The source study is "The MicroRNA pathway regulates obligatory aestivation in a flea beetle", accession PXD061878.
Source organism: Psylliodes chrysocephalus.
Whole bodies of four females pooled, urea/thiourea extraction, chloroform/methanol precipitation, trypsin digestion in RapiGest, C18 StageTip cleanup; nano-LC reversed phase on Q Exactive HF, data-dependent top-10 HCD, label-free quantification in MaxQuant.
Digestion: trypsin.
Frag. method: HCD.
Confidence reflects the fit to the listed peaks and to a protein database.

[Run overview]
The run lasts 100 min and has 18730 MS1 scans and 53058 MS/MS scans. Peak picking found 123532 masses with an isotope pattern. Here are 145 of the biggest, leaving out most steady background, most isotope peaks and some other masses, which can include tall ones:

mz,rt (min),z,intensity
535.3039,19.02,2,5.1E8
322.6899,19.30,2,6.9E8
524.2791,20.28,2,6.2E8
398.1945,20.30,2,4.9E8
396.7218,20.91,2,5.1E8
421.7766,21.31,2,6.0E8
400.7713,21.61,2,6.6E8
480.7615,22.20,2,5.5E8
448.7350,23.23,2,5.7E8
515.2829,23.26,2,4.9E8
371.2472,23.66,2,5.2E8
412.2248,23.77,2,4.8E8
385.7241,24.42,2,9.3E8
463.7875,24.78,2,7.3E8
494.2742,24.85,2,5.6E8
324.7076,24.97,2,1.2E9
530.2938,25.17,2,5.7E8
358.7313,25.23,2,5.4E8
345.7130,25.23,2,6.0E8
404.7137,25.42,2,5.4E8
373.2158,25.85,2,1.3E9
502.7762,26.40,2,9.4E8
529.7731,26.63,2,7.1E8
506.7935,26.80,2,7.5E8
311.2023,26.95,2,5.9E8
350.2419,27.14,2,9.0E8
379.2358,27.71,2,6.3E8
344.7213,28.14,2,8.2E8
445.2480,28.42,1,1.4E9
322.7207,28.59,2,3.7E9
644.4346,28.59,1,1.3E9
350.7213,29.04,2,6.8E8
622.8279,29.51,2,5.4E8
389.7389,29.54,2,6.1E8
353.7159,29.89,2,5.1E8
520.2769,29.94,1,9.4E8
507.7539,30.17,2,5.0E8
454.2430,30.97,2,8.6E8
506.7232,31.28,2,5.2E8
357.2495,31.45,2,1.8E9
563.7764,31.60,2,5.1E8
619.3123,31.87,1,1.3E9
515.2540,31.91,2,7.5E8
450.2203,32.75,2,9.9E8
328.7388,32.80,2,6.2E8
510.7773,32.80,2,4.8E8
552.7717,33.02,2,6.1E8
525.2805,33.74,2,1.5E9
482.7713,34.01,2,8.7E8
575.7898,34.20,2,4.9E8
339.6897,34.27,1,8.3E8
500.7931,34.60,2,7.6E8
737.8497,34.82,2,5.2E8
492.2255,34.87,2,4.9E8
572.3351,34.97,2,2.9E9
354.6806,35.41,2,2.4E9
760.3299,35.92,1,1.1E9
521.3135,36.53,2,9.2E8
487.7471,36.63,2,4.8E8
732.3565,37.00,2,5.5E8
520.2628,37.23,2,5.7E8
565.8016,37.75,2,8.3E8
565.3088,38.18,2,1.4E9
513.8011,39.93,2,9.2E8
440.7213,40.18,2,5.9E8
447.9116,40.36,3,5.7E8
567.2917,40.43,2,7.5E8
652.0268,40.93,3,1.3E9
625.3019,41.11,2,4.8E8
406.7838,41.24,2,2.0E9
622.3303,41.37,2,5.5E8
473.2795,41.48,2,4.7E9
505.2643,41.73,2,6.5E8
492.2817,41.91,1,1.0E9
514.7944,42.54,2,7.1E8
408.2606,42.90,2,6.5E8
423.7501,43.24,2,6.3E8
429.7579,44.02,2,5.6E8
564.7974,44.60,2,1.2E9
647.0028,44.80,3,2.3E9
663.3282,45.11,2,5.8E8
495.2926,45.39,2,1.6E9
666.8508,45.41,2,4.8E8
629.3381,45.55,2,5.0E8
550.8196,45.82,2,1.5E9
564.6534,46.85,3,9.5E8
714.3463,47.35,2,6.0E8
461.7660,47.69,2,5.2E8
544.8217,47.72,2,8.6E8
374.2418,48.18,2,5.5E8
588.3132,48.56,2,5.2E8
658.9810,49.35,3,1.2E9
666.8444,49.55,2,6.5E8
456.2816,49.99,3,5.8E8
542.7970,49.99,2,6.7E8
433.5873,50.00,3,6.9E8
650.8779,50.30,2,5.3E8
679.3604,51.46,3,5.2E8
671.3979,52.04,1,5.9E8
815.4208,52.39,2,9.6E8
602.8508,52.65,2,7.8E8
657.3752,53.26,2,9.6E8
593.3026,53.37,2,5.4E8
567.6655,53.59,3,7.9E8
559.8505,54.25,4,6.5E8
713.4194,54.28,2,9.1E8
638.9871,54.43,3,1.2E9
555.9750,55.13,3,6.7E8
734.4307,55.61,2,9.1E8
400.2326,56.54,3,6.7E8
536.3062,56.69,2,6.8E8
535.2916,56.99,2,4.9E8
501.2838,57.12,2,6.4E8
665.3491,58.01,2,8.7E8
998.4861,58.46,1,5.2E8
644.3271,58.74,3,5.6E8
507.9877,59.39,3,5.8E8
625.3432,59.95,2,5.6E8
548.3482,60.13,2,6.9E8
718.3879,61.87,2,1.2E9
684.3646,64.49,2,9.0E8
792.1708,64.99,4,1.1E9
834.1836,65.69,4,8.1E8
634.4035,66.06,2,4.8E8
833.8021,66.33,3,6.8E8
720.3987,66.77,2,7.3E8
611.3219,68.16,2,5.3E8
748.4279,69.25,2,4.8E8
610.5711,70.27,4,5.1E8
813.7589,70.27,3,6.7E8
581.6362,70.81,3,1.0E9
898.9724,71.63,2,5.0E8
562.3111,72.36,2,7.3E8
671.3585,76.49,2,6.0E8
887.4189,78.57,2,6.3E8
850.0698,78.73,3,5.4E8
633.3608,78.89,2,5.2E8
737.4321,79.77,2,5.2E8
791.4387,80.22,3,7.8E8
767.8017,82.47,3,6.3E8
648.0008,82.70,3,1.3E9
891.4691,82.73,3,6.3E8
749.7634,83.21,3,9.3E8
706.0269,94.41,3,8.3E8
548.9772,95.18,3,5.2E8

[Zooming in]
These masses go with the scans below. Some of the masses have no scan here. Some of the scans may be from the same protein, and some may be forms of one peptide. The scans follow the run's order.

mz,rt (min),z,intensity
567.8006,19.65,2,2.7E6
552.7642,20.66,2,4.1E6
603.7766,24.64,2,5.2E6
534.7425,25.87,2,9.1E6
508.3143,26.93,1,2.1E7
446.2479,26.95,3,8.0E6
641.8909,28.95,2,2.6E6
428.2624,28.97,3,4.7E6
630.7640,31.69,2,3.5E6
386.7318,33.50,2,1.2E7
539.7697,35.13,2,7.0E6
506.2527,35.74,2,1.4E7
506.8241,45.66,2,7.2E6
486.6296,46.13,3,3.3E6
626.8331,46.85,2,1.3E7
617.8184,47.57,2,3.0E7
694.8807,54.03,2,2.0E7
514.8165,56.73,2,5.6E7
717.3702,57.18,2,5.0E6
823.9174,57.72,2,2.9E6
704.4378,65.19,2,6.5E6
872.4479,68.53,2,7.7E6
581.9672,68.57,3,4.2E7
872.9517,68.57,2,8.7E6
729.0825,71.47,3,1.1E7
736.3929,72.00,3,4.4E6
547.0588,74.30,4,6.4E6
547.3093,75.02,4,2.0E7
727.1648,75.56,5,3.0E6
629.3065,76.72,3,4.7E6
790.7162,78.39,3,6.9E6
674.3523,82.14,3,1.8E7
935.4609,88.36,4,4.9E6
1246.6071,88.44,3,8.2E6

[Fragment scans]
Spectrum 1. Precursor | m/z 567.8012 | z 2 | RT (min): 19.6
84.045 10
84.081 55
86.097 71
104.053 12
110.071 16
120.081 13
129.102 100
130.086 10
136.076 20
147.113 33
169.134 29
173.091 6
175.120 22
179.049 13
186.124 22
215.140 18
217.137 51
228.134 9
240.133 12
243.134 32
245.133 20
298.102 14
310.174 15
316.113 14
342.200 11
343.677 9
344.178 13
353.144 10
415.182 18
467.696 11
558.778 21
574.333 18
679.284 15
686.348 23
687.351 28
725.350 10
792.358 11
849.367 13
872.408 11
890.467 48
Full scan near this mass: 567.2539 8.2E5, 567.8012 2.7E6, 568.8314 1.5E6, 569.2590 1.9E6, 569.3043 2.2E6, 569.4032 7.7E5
Possible sequences:
#1 IMSTQASLQR [fairly high]
Peaks accounted for: 84.045 -> immonium Q-NH3; 86.097 -> immonium L/I; 104.053 -> immonium M; 175.120 -> y1; 217.137 -> a2; 245.133 -> b2; 574.333 -> y5; 890.467 -> y8

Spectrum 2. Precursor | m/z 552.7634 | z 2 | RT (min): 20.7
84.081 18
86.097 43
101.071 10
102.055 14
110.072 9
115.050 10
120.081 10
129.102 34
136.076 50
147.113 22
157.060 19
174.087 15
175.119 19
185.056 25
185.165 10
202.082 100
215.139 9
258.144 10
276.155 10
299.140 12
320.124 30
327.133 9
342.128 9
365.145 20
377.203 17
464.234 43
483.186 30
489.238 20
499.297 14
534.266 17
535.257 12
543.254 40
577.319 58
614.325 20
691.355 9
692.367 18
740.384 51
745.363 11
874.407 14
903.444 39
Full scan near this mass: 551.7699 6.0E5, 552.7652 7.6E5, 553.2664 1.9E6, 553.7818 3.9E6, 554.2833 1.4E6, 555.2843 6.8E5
Possible sequences:
#1 SNYYLSTEK [high]
Peaks accounted for: 84.081 -> immonium K-NH3; 86.097 -> immonium L/I; 102.055 -> immonium E; 129.102 -> y1-H2O; 136.076 -> immonium Y; 147.113 -> y1; 174.087 -> a2; 185.056 -> b2-NH3; 202.082 -> b2; 258.144 -> y2-H2O; 276.155 -> y2; 299.140 -> internal YY-CO; 327.133 -> internal YY; 365.145 -> b3; 377.203 -> y3; 464.234 -> y4; 577.319 -> y5; 740.384 -> y6; 903.444 -> y7

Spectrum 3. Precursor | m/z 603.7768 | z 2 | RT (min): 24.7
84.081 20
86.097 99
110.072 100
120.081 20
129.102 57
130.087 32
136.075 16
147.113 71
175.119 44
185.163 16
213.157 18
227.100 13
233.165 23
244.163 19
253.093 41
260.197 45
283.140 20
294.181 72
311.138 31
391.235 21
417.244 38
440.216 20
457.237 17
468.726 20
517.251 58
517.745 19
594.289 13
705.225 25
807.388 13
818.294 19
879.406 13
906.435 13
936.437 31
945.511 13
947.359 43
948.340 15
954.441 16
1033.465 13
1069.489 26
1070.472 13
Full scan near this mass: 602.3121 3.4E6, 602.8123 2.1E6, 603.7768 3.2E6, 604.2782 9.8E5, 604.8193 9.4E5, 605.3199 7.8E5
Possible sequences:
#1 HDEYC(+57.02)IEIK [high]
Peaks accounted for: 84.081 -> immonium K-NH3; 86.097 -> immonium L/I; 110.072 -> immonium H; 129.102 -> y1-H2O; 130.087 -> y1-NH3; 136.075 -> immonium Y; 147.113 -> y1; 253.093 -> b2; 260.197 -> y2; 468.726 -> y7-H2O++; 705.225 -> b5; 936.437 -> y7-H2O; 947.359 -> b7; 1069.489 -> y8

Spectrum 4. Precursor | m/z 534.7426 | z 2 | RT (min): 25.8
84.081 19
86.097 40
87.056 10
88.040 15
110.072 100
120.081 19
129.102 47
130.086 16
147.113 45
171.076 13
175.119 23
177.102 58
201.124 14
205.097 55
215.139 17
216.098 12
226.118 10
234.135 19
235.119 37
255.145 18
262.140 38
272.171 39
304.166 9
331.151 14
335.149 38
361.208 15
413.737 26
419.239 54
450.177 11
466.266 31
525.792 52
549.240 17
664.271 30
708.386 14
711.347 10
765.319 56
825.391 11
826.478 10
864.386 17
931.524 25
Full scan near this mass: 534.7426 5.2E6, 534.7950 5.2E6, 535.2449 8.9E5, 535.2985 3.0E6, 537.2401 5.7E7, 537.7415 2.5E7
Possible sequences:
#1 GFVTDVDC(+57.02)R [high]
Peaks accounted for: 88.040 -> immonium D; 120.081 -> immonium F; 175.119 -> y1; 177.102 -> a2; 205.097 -> b2; 304.166 -> b3; 335.149 -> y2; 450.177 -> y3; 549.240 -> y4; 664.271 -> y5; 765.319 -> y6; 864.386 -> y7

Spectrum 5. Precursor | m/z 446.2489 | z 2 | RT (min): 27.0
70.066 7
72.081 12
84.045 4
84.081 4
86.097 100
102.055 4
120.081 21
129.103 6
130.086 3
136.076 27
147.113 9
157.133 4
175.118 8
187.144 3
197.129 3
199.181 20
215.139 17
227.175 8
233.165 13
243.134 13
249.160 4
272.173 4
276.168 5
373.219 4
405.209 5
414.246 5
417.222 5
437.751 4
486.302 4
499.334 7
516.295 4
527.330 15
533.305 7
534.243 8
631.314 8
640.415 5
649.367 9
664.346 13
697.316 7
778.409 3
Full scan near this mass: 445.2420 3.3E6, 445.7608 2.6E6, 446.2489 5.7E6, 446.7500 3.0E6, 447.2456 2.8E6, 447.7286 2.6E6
Possible sequences:
#1 ELYLPTR [low]
#2 LEYLTPR [very low]
The fragments do not clearly separate these candidates.
Peaks accounted for (first sequence): 70.066 -> immonium P; 84.045 -> immonium E-H2O; 86.097 -> immonium L/I; 102.055 -> a1; 136.076 -> immonium Y; 175.118 -> y1; 215.139 -> a2; 243.134 -> b2; 276.168 -> y2; 373.219 -> y3; 486.302 -> y4; 649.367 -> y5

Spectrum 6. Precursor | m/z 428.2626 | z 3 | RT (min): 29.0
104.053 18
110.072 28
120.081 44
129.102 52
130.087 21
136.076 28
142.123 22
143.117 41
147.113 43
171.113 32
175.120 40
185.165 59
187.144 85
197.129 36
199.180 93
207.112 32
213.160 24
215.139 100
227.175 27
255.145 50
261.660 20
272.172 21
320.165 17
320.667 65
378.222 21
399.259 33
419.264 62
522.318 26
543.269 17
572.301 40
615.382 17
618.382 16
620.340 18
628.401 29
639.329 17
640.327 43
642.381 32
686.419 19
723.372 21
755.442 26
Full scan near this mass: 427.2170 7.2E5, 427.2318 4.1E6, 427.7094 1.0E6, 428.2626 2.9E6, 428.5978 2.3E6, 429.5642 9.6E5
Possible sequences:
#1 LTTLVHSITVAK [fairly high]
Peaks accounted for: 110.072 -> immonium H; 129.102 -> y1-H2O; 130.087 -> y1-NH3; 147.113 -> y1; 187.144 -> a2; 197.129 -> b2-H2O; 215.139 -> b2; 378.222 -> y7++; 618.382 -> y6; 755.442 -> y7

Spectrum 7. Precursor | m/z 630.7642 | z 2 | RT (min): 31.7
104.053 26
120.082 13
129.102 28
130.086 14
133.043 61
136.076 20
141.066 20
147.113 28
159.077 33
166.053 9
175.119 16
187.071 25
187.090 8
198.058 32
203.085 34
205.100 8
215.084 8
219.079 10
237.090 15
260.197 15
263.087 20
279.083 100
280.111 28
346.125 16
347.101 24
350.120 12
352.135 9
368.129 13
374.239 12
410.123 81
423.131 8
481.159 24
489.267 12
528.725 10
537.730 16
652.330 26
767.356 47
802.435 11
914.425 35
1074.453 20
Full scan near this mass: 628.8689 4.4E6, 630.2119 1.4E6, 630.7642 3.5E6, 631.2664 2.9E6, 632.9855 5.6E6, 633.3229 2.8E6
Possible sequences:
#1 GEC(+57.02)FDYDNLK [high]
Peaks accounted for: 120.082 -> immonium F; 129.102 -> y1-H2O; 130.086 -> y1-NH3; 133.043 -> immonium C(cam); 136.076 -> immonium Y; 147.113 -> y1; 159.077 -> a2; 187.071 -> b2; 260.197 -> y2; 347.101 -> b3; 374.239 -> y3; 423.131 -> internal C(+57.02)FD; 489.267 -> y4; 528.725 -> y8-H2O++; 537.730 -> y8++; 652.330 -> y5; 767.356 -> y6; 914.425 -> y7; 1074.453 -> y8

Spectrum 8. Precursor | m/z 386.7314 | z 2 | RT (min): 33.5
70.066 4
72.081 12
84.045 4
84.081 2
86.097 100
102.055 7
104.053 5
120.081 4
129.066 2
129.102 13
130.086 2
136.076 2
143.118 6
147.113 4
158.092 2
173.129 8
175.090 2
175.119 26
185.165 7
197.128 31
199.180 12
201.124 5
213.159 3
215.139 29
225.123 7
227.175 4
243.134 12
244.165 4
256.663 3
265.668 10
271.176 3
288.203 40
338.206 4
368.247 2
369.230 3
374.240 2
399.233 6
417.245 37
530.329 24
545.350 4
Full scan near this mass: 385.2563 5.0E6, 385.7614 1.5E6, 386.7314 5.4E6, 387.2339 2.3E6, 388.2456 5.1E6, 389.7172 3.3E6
Possible sequences: not identified

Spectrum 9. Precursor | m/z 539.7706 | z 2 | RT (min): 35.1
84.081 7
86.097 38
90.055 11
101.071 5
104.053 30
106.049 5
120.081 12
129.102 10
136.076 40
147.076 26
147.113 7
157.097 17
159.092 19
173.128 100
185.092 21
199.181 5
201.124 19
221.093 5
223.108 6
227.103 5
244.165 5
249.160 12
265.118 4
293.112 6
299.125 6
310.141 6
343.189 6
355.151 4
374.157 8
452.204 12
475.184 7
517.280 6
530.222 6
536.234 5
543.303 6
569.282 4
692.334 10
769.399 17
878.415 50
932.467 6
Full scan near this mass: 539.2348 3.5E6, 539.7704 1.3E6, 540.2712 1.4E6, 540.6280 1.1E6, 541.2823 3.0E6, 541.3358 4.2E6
Possible sequences:
#1 SLWRPEYGA [high]
Peaks accounted for: 86.097 -> immonium L/I; 90.055 -> y1; 136.076 -> immonium Y; 147.076 -> y2; 159.092 -> immonium W; 173.128 -> a2; 201.124 -> b2; 221.093 -> internal YG; 227.103 -> internal PE; 265.118 -> internal EY-CO; 293.112 -> internal EY; 310.141 -> y3; 343.189 -> internal WR; 536.234 -> y5; 543.303 -> b4; 569.282 -> internal WRPE; 692.334 -> y6; 769.399 -> b6; 878.415 -> y7; 932.467 -> b7

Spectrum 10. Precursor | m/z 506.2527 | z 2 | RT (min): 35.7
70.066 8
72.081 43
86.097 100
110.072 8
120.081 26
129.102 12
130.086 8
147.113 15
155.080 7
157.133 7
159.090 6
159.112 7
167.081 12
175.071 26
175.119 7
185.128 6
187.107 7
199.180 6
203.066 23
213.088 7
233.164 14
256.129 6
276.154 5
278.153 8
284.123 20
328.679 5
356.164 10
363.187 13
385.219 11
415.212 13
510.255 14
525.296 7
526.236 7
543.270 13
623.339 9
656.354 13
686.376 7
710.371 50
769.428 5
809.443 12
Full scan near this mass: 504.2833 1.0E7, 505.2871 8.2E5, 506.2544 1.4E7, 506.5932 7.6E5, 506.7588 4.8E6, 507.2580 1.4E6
Possible sequences:
#1 DSVSLFSEK [high]
Peaks accounted for: 72.081 -> immonium V; 86.097 -> immonium L/I; 120.081 -> immonium F; 129.102 -> y1-H2O; 130.086 -> y1-NH3; 147.113 -> y1; 159.112 -> internal SV-CO; 175.071 -> a2; 187.107 -> internal SV; 203.066 -> b2; 276.154 -> y2; 284.123 -> b3-H2O; 363.187 -> y3; 510.255 -> y4; 623.339 -> y5; 710.371 -> y6; 809.443 -> y7

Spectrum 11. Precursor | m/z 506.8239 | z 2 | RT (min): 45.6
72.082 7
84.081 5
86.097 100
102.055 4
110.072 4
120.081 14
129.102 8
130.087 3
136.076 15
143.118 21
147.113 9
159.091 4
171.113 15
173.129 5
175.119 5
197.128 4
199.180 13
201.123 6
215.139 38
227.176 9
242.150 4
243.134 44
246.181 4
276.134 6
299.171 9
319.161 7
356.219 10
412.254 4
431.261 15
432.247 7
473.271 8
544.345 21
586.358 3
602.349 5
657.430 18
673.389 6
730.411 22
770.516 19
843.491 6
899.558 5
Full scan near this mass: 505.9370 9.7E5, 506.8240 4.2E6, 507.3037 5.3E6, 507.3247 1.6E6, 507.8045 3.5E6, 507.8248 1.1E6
Possible sequences:
#1 LEIILGQVK [high]
Peaks accounted for: 72.082 -> immonium V; 84.081 -> immonium K-NH3; 86.097 -> immonium L/I; 102.055 -> immonium E; 129.102 -> y1-H2O; 130.087 -> y1-NH3; 143.118 -> internal LG-CO; 147.113 -> y1; 171.113 -> internal LG; 199.180 -> internal II-CO; 215.139 -> a2; 227.176 -> internal II; 243.134 -> b2; 246.181 -> y2; 299.171 -> internal LGQ; 356.219 -> b3; 412.254 -> internal ILGQ; 431.261 -> y4; 544.345 -> y5; 657.430 -> y6; 770.516 -> y7; 899.558 -> y8

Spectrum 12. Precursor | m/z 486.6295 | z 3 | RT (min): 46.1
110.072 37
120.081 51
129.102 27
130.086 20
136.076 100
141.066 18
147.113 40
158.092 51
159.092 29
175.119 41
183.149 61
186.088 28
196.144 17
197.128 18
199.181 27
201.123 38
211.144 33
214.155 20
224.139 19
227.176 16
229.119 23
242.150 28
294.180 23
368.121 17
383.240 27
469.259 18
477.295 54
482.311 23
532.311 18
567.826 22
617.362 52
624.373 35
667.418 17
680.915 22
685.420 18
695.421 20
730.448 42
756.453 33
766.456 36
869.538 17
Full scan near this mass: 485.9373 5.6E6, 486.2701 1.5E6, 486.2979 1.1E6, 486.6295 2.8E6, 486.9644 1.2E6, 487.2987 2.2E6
Possible sequences:
#1 PLLAGHIAHLFIR [high]
Peaks accounted for: 110.072 -> immonium H; 120.081 -> immonium F; 158.092 -> y1-NH3; 175.119 -> y1; 183.149 -> a2; 211.144 -> b2; 242.150 -> internal LAG; 469.259 -> internal AHLF; 532.311 -> y9++; 567.826 -> y10++; 624.373 -> y11++; 680.915 -> y12++; 685.420 -> y5; 756.453 -> y6; 869.538 -> y7

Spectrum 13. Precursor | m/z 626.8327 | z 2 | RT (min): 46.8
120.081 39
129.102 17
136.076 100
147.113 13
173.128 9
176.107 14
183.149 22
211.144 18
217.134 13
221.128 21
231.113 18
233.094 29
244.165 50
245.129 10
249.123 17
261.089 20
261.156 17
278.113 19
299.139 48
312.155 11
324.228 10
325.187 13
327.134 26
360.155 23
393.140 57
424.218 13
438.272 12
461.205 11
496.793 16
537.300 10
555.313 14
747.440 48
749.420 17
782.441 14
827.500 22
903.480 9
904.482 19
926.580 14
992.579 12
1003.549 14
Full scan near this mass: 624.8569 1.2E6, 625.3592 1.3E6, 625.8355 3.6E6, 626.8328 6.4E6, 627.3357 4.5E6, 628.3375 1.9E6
Possible sequences:
#1 YNDIPLLYNK [high]
Peaks accounted for: 129.102 -> y1-H2O; 136.076 -> immonium Y; 147.113 -> y1; 261.089 -> b2-NH3; 261.156 -> y2; 278.113 -> b2; 324.228 -> internal IPL; 393.140 -> b3; 424.218 -> y3; 537.300 -> y4; 747.440 -> y6

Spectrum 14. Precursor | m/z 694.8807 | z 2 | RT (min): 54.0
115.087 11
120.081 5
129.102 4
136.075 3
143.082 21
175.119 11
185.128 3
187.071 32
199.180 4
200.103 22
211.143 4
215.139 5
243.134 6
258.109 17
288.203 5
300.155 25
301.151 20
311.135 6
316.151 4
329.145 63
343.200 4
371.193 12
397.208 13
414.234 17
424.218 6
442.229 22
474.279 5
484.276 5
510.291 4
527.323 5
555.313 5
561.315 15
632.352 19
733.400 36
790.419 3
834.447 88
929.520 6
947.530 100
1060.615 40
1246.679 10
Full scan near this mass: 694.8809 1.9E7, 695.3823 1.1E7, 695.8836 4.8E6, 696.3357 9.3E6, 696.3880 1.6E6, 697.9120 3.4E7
Possible sequences:
#1 AAGEILTTASWIR [high]
Peaks accounted for: 115.087 -> a2; 143.082 -> b2; 175.119 -> y1; 187.071 -> internal GE; 200.103 -> b3; 215.139 -> internal LT; 243.134 -> internal EI; 258.109 -> internal AGE; 288.203 -> y2; 300.155 -> internal GEI; 301.151 -> a4; 311.135 -> b4-H2O; 329.145 -> b4; 371.193 -> internal AGEI; 414.234 -> a5; 424.218 -> b5-H2O; 442.229 -> b5; 474.279 -> y3; 527.323 -> a6; 555.313 -> b6; 561.315 -> y4; 632.352 -> y5; 733.400 -> y6; 834.447 -> y7; 929.520 -> y8-H2O; 947.530 -> y8; 1060.615 -> y9; 1246.679 -> y11

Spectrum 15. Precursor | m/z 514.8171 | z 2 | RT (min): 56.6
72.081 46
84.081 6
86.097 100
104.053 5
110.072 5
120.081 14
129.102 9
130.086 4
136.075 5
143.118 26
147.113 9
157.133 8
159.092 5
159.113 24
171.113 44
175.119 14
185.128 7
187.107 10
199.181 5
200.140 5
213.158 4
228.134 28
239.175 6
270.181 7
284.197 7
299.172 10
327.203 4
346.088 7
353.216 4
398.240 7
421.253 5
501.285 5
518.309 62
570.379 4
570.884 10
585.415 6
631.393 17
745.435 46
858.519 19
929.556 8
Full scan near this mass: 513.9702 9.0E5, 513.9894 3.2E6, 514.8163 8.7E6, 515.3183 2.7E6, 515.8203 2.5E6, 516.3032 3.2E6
Possible sequences:
#1 VAINLPVFR [high]
Peaks accounted for: 72.081 -> immonium V; 86.097 -> immonium L/I; 120.081 -> immonium F; 143.118 -> a2; 157.133 -> internal AI-CO; 171.113 -> b2; 175.119 -> y1; 185.128 -> internal AI; 200.140 -> internal IN-CO; 228.134 -> internal IN; 284.197 -> b3; 299.172 -> internal AIN; 398.240 -> b4; 421.253 -> y3; 501.285 -> y4-NH3; 518.309 -> y4; 631.393 -> y5; 745.435 -> y6; 858.519 -> y7; 929.556 -> y8

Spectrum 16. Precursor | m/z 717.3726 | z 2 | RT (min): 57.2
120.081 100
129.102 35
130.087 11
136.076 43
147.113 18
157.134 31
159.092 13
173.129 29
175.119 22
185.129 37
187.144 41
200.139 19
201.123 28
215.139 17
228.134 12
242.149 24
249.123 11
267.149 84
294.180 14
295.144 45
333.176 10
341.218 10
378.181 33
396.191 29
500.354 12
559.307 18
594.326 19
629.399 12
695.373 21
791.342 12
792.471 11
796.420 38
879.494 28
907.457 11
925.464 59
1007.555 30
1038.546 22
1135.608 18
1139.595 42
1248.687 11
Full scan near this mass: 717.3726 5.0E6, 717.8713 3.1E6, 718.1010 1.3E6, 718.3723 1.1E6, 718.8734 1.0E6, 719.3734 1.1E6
Possible sequences:
#1 FFTIETTGGSVFK [high]
Peaks accounted for: 120.081 -> immonium F; 129.102 -> y1-H2O; 130.087 -> y1-NH3; 147.113 -> y1; 187.144 -> internal TI-CO; 215.139 -> internal TI; 249.123 -> internal FT; 267.149 -> a2; 294.180 -> y2; 295.144 -> b2; 378.181 -> b3-H2O; 396.191 -> b3; 594.326 -> y6; 695.373 -> y7; 796.420 -> y8; 907.457 -> y9-H2O; 925.464 -> y9; 1038.546 -> y10; 1139.595 -> y11

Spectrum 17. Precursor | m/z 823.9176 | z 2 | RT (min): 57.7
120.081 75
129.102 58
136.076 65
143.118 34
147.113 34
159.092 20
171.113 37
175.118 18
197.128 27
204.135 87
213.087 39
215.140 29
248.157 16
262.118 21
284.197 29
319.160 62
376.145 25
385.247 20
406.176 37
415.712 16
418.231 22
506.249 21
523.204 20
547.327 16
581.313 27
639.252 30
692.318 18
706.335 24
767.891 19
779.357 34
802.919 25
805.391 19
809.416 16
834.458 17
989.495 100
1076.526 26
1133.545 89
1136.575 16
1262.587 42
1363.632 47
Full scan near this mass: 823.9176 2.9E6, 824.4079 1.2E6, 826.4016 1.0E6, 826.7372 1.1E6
Possible sequences:
#1 GLLTEGSPLSWEETK [high]
Peaks accounted for: 129.102 -> y1-H2O; 143.118 -> a2; 147.113 -> y1; 159.092 -> immonium W; 171.113 -> b2; 197.128 -> internal LT-H2O; 215.140 -> internal LT; 248.157 -> y2; 284.197 -> b3; 385.247 -> b4; 506.249 -> y4; 692.318 -> y5; 779.357 -> y6; 989.495 -> y8; 1076.526 -> y9; 1133.545 -> y10; 1262.587 -> y11; 1363.632 -> y12

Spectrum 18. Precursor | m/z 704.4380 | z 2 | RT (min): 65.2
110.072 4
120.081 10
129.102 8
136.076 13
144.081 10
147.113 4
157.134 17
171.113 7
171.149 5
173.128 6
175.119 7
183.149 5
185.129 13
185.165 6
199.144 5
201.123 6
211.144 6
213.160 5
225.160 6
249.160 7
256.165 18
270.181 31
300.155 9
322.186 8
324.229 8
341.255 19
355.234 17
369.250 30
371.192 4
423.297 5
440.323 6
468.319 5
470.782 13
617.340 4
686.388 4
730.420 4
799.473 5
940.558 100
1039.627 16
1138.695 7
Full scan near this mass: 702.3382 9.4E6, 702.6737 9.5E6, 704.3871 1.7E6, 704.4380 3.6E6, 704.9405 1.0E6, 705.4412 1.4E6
Possible sequences:
#1 IGVVVPLINTNLR [high]
Peaks accounted for: 171.113 -> b2; 171.149 -> internal VV-CO; 175.119 -> y1; 183.149 -> internal PL-CO; 199.144 -> internal VV; 211.144 -> internal PL; 256.165 -> internal GVV; 270.181 -> b3; 324.229 -> internal PLI; 341.255 -> a4; 355.234 -> internal GVVV; 369.250 -> b4; 423.297 -> internal VPLI; 440.323 -> a5; 468.319 -> b5; 470.782 -> y8++; 617.340 -> y5; 730.420 -> y6; 940.558 -> y8; 1039.627 -> y9; 1138.695 -> y10

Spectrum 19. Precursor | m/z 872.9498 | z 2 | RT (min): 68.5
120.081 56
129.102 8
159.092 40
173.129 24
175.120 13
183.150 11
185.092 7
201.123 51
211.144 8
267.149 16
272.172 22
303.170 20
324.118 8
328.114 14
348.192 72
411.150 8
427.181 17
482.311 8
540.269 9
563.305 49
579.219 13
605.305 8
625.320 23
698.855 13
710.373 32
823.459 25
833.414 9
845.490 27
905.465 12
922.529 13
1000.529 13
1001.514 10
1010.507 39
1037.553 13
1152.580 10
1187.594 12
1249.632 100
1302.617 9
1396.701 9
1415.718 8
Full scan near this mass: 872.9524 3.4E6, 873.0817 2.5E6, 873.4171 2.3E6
Possible sequences:
#1 SLFFPDDVIFPGHPR isolated at M+1 [high]
Peaks accounted for: 120.081 -> immonium F; 173.129 -> a2; 175.120 -> y1; 201.123 -> b2; 272.172 -> y2; 328.114 -> internal PDD; 348.192 -> b3; 427.181 -> internal PDDV; 540.269 -> internal PDDVI; 563.305 -> y5; 625.320 -> y11++; 698.855 -> y12++; 710.373 -> y6; 823.459 -> y7; 922.529 -> y8; 1037.553 -> y9; 1152.580 -> y10; 1249.632 -> y11; 1396.701 -> y12

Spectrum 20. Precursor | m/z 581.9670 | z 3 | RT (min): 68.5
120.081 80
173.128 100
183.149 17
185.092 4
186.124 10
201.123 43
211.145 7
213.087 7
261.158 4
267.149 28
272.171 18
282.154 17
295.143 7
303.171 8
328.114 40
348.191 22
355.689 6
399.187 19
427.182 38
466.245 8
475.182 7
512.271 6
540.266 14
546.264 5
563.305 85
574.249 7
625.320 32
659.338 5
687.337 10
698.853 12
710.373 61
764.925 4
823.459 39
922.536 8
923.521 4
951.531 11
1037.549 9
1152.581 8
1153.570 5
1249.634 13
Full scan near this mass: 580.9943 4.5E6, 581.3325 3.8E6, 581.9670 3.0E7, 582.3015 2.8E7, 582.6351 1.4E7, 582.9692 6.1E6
Possible sequences:
#1 SLFFPDDVIFPGHPR [high]
Peaks accounted for: 120.081 -> immonium F; 173.128 -> a2; 185.092 -> internal PD-CO; 201.123 -> b2; 213.087 -> internal PD; 261.158 -> internal LF; 267.149 -> internal FF-CO; 272.171 -> y2; 282.154 -> y5++; 295.143 -> internal FF; 328.114 -> internal PDD; 348.191 -> b3; 355.689 -> y6++; 427.182 -> internal PDDV; 475.182 -> internal FPDD; 540.266 -> internal PDDVI; 563.305 -> y5; 625.320 -> y11++; 687.337 -> internal PDDVIF; 698.853 -> y12++; 710.373 -> y6; 823.459 -> y7; 922.536 -> y8; 1037.549 -> y9; 1152.581 -> y10; 1249.634 -> y11

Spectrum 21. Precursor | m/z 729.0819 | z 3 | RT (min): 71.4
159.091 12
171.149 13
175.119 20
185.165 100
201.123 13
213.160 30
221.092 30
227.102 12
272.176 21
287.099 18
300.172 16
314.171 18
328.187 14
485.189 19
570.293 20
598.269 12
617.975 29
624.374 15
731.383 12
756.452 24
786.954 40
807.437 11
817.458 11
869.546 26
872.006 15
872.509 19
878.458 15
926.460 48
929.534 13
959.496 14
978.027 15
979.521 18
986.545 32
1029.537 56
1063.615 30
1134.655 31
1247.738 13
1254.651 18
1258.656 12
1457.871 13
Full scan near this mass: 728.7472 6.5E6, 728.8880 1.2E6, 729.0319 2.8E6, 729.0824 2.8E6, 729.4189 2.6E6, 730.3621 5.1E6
Possible sequences:
#1 LVDNGIDPLLAGHIAHLFIR isolated at M+1 [high]
Peaks accounted for: 175.119 -> y1; 185.165 -> a2; 213.160 -> b2; 287.099 -> internal DNG; 328.187 -> b3; 624.374 -> y11++; 756.452 -> y6; 786.954 -> y14++; 872.006 -> y16++; 872.509 -> y16++ isotope; 978.027 -> y18-NH3++; 986.545 -> y18++; 1063.615 -> y9; 1134.655 -> y10; 1247.738 -> y11; 1457.871 -> y13

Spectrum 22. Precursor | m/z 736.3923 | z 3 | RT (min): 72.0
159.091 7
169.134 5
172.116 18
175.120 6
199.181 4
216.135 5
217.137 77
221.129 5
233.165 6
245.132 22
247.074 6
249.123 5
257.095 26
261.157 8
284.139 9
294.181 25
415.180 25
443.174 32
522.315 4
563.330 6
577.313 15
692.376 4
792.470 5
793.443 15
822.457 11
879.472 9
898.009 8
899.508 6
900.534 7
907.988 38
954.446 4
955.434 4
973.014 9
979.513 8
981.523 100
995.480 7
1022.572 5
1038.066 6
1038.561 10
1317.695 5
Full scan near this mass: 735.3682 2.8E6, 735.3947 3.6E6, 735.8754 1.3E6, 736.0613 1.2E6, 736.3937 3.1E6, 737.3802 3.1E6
Possible sequences:
#1 MIFGNGLRPQIWTEFIQR isolated at M+1 [high]
Peaks accounted for: 159.091 -> immonium W; 175.120 -> y1; 217.137 -> a2; 245.132 -> b2; 563.330 -> y4; 692.376 -> y5; 822.457 -> y13++; 879.472 -> y14++; 907.988 -> y15++; 973.014 -> y16-NH3++; 981.523 -> y16++; 1038.066 -> y17++; 1038.561 -> y17++ isotope; 1317.695 -> y10

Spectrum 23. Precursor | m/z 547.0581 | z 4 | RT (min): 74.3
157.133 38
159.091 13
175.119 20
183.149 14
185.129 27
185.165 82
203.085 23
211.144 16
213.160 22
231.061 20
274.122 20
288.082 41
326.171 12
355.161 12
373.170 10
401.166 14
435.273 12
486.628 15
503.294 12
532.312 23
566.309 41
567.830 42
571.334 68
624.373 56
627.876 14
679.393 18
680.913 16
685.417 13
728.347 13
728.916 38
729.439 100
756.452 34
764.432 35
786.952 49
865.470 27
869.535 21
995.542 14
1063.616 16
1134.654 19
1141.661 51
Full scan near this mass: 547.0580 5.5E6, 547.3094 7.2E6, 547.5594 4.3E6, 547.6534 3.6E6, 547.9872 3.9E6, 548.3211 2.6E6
Relative to scan 12, this peptide measures about 727.34 Da heavier. The peaks in common include that scan's y1, y5, y6, y7, y9++, y10++, y11++ and y12++.
Possible sequences:
#1 LVDN(+0.98)GIDPLLAGHIAHLFIR [fairly high]
Peaks accounted for: 157.133 -> internal LA-CO; 175.119 -> y1; 183.149 -> internal PL-CO; 185.129 -> internal LA; 185.165 -> a2; 211.144 -> internal PL; 213.160 -> b2; 231.061 -> internal DN(+0.98); 288.082 -> internal DN(+0.98)G; 326.171 -> internal IDP; 401.166 -> internal DN(+0.98)GI; 435.273 -> y3; 486.628 -> y13+++; 532.312 -> y9++; 567.830 -> y10++; 624.373 -> y11++; 680.913 -> y12++; 685.417 -> y5; 728.347 -> b7; 729.439 -> y13++; 756.452 -> y6; 786.952 -> y14++; 869.535 -> y7; 1063.616 -> y9; 1134.654 -> y10

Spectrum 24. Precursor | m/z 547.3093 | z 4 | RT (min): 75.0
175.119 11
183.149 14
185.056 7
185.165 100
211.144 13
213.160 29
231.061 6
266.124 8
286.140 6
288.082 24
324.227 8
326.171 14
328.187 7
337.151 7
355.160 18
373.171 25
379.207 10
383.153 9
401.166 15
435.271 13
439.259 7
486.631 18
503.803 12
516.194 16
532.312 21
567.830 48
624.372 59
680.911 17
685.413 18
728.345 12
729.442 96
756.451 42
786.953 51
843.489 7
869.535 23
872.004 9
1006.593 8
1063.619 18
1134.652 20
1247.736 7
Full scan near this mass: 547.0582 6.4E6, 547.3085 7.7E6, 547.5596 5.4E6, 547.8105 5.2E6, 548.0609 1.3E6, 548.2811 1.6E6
Possible sequences:
#1 LVDN(+0.98)GIDPLLAGHIAHLFIR isolated at M+1 [fairly high]
Peaks accounted for: 175.119 -> y1; 183.149 -> internal PL-CO; 185.165 -> a2; 211.144 -> internal PL; 213.160 -> b2; 231.061 -> internal DN(+0.98); 266.124 -> internal AGH; 286.140 -> internal N(+0.98)GI; 288.082 -> internal DN(+0.98)G; 324.227 -> internal PLL; 326.171 -> internal IDP; 328.187 -> b3; 379.207 -> internal LAGH; 401.166 -> internal DN(+0.98)GI; 435.271 -> y3; 486.631 -> y13+++; 503.803 -> y8++; 532.312 -> y9++; 567.830 -> y10++; 624.372 -> y11++; 680.911 -> y12++; 685.413 -> y5; 728.345 -> b7; 729.442 -> y13++; 756.451 -> y6; 786.953 -> y14++; 843.489 -> y15++; 869.535 -> y7; 872.004 -> y16++; 1006.593 -> y8; 1063.619 -> y9; 1134.652 -> y10; 1247.736 -> y11

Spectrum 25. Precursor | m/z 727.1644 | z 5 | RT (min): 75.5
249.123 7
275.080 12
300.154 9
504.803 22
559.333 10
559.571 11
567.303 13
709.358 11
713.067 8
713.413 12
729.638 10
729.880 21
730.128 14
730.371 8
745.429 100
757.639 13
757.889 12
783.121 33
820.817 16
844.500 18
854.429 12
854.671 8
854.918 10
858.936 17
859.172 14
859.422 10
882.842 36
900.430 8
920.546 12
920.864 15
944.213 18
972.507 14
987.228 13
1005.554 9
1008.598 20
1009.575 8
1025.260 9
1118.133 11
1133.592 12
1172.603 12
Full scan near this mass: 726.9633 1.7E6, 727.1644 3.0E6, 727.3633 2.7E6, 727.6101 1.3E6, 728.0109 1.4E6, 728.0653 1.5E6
Possible sequences: no reliable match

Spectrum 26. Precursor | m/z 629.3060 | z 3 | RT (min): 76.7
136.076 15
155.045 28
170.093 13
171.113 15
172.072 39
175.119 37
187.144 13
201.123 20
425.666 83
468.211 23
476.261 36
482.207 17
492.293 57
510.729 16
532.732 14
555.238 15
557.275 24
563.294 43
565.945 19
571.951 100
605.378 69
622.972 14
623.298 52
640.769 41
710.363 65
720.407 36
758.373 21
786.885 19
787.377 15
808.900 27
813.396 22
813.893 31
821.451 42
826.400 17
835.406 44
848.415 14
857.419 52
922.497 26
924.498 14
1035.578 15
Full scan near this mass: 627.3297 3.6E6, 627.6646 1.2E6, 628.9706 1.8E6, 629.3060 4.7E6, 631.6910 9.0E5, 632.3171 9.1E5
Possible sequences:
#1 NMTQQDLETLFSPFGR isolated at M+2 [fairly high]
Peaks accounted for: 175.119 -> y1; 476.261 -> y4; 563.294 -> y5; 710.363 -> y6; 924.498 -> y8

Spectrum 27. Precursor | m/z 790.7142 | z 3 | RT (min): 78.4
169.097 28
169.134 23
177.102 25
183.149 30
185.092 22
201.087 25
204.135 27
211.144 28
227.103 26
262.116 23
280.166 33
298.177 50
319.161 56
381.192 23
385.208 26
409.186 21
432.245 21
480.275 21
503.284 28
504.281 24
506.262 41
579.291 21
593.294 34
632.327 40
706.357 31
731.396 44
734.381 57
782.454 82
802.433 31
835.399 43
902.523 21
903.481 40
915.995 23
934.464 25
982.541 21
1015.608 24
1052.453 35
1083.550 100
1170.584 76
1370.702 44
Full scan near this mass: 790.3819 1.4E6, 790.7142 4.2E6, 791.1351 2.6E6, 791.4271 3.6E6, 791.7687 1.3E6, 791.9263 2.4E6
Possible sequences:
#1 ELHEEEVADLAEAVEMATLDR [fairly high]
Peaks accounted for: 504.281 -> y4; 706.357 -> y6; 835.399 -> y7; 934.464 -> y8; 1052.453 -> b9
Further peaks fit a co-eluting peptide: LPSISPFFVSPFDK, 2+, precursor 790.92. Ions: 211.144 -> b2; 298.177 -> b3; 506.262 -> y4; 593.294 -> y5; 1083.550 -> y9; 1170.584 -> y10; 1370.702 -> y12

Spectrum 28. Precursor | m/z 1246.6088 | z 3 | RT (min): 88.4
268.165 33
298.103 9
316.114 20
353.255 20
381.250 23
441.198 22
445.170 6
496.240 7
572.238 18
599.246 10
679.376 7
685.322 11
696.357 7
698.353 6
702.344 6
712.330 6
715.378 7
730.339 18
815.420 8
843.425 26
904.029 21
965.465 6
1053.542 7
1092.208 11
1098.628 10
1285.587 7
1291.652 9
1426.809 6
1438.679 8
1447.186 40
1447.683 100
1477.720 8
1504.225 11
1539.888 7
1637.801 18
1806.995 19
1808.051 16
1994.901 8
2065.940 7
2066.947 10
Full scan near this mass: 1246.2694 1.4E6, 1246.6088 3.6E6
Possible sequences:
#1 EGEFPGLIPLINNYLAGMDVDADTHC(+57.02)TIQQYLK isolated at M+2 [low]
#2 EGEFPGLIPLINN(+0.98)YLAGMDVDADTHC(+57.02)TIQQYLK isolated at M+1 [very low]
#3 EGEFPGLIPLIN(+0.98)NYLAGMDVDADTHC(+57.02)TIQQYLK isolated at M+1 [very low]
A deamidated peptide is hard to tell from a heavier isotope of the unmodified one.
Peaks accounted for (first sequence): 268.165 -> internal PGL; 298.103 -> b3-H2O; 316.114 -> b3; 381.250 -> internal PGLI; 445.170 -> b4-H2O; 599.246 -> b6-H2O; 679.376 -> y5; 702.344 -> a7; 712.330 -> b7-H2O; 715.378 -> internal PLINNY; 730.339 -> b7; 843.425 -> b8; 1053.542 -> b10; 1285.587 -> y22++; 1291.652 -> y10; 1438.679 -> y25-NH3++; 1447.186 -> y25++; 1447.683 -> y25++ isotope; 1477.720 -> y12; 1994.901 -> y17; 2065.940 -> y18; 2066.947 -> y18 isotope

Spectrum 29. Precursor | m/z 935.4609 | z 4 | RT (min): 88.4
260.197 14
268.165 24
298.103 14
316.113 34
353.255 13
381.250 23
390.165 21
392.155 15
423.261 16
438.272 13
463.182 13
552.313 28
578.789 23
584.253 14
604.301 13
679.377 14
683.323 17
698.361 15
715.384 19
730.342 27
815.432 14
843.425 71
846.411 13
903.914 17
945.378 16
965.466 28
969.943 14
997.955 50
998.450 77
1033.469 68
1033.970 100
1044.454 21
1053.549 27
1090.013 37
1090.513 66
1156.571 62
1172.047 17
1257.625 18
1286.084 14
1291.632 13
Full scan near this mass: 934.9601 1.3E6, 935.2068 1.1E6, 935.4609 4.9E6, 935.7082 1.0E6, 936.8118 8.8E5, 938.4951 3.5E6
Possible sequences:
#1 EGEFPGLIPLINNYLAGMDVDADTHC(+57.02)TIQQYLK isolated at M+3 [low]
#2 EGEFPGLIPLIN(+0.98)NYLAGMDVDADTHC(+57.02)TIQQYLK isolated at M+2 [very low]
#3 EGEFPGLIPLINN(+0.98)YLAGMDVDADTHC(+57.02)TIQQYLK isolated at M+2 [very low]
A deamidated peptide is hard to tell from a heavier isotope of the unmodified one.
Peaks accounted for (first sequence): 260.197 -> y2; 268.165 -> internal PGL; 298.103 -> b3-H2O; 316.113 -> b3; 381.250 -> internal PGLI; 392.155 -> internal NNY; 423.261 -> y3; 438.272 -> internal PLIN; 463.182 -> b4; 552.313 -> internal PLINN; 679.377 -> y5; 730.342 -> b7; 815.432 -> a8; 843.425 -> b8; 846.411 -> y14++; 903.914 -> y15++; 997.955 -> y17++; 998.450 -> y17++ isotope; 1033.469 -> y18++; 1033.970 -> y18++ isotope; 1053.549 -> b10; 1090.013 -> y19++; 1090.513 -> y19++ isotope; 1291.632 -> y10

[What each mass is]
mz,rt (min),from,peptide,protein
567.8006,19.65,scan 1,IMSTQASLQR,Dynactin subunit 1 (A0A9P0CD10)
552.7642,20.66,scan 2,SNYYLSTEK,C-type lectin domain-containing protein (A0A9P0D7W0)
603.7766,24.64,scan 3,HDEYC(+57.02)IEIK,C-type lectin domain-containing protein (A0A9P0D7W0)
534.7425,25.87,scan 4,GFVTDVDC(+57.02)R,Glutamate--cysteine ligase (A0A9P0CSK8)
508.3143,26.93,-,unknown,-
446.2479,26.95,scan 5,ELYLPTR (only a guess),"Fatty acid synthase (A0A9P0DBQ1), if the peptide is right"
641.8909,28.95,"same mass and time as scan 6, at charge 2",LTTLVHSITVAK,long-chain-fatty-acid--CoA ligase (A0A9P0D1U8)
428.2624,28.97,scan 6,LTTLVHSITVAK,long-chain-fatty-acid--CoA ligase (A0A9P0D1U8)
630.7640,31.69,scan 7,GEC(+57.02)FDYDNLK,C-type lectin domain-containing protein (A0A9P0D7W0)
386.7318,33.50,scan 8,unknown,-
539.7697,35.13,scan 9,SLWRPEYGA,Glutamate--cysteine ligase (A0A9P0CSK8)
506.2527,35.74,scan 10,DSVSLFSEK,Glutamate--cysteine ligase (A0A9P0CSK8)
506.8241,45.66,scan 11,LEIILGQVK,Dynactin subunit 1 (A0A9P0CD10)
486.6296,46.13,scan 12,PLLAGHIAHLFIR,Glutamate--cysteine ligase (A0A9P0CSK8)
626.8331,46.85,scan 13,YNDIPLLYNK,Glutamate--cysteine ligase (A0A9P0CSK8)
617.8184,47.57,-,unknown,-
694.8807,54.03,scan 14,AAGEILTTASWIR,Glutamate--cysteine ligase (A0A9P0CSK8)
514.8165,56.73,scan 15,VAINLPVFR,Glutamate--cysteine ligase (A0A9P0CSK8)
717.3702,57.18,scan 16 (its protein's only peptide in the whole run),FFTIETTGGSVFK,endo-polygalacturonase (A0A9P0GDQ5) (rests on one peptide)
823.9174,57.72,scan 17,GLLTEGSPLSWEETK,Glutamate--cysteine ligase (A0A9P0CSK8)
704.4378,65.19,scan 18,IGVVVPLINTNLR,long-chain-fatty-acid--CoA ligase (A0A9P0D1U8)
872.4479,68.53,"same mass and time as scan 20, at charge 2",SLFFPDDVIFPGHPR,Glutamate--cysteine ligase (A0A9P0CSK8)
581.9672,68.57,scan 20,SLFFPDDVIFPGHPR,Glutamate--cysteine ligase (A0A9P0CSK8)
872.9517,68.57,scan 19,SLFFPDDVIFPGHPR isolated at M+1,Glutamate--cysteine ligase (A0A9P0CSK8)
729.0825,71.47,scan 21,LVDNGIDPLLAGHIAHLFIR isolated at M+1,Glutamate--cysteine ligase (A0A9P0CSK8)
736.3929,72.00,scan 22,MIFGNGLRPQIWTEFIQR isolated at M+1,long-chain-fatty-acid--CoA ligase (A0A9P0D1U8)
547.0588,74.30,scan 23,LVDN(+0.98)GIDPLLAGHIAHLFIR,Glutamate--cysteine ligase (A0A9P0CSK8)
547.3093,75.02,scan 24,LVDN(+0.98)GIDPLLAGHIAHLFIR isolated at M+1,Glutamate--cysteine ligase (A0A9P0CSK8)
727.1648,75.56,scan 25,unknown,-
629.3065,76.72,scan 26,NMTQQDLETLFSPFGR isolated at M+2,RRM domain-containing protein (A0A9P0GAQ9)
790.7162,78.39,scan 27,ELHEEEVADLAEAVEMATLDR,Dynactin subunit 1 (A0A9P0CD10)
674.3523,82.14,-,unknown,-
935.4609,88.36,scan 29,EGEFPGLIPLINNYLAGMDVDADTHC(+57.02)TIQQYLK isolated at M+3 (uncertain),Glutamate--cysteine ligase (A0A9P0CSK8)
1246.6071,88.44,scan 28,EGEFPGLIPLINNYLAGMDVDADTHC(+57.02)TIQQYLK isolated at M+2 (uncertain),Glutamate--cysteine ligase (A0A9P0CSK8)

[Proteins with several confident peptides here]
- Scans 1, 11 and 27: 3 peptides of Dynactin subunit 1 (PSYICH_LOCUS1120, A0A9P0CD10). These scans cover residues 276-285, 302-322 and 635-643 of its 1280 residues.
- Scans 2, 3 and 7: 3 peptides of C-type lectin domain-containing protein (PSYICH_LOCUS13351, A0A9P0D7W0). These scans cover residues 37-45, 104-113 and 258-266 of its 301 residues.
- Scans 4, 9, 10, 12, 13, 14, 15, 17, 19, 20, 21, 23, 24, 28 and 29: 11 peptides of Glutamate--cysteine ligase (PSYICH_LOCUS5878, A0A9P0CSK8). These scans cover residues 2-16, 91-99, 171-185, 201-209, 284-292, 339-348, 354-382, 527-559 and 565-577 of its 638 residues.
- Scans 6, 18 and 22: 3 peptides of long-chain-fatty-acid--CoA ligase (PSYICH_LOCUS8477, A0A9P0D1U8). These scans cover residues 208-232 and 418-435 of its 704 residues.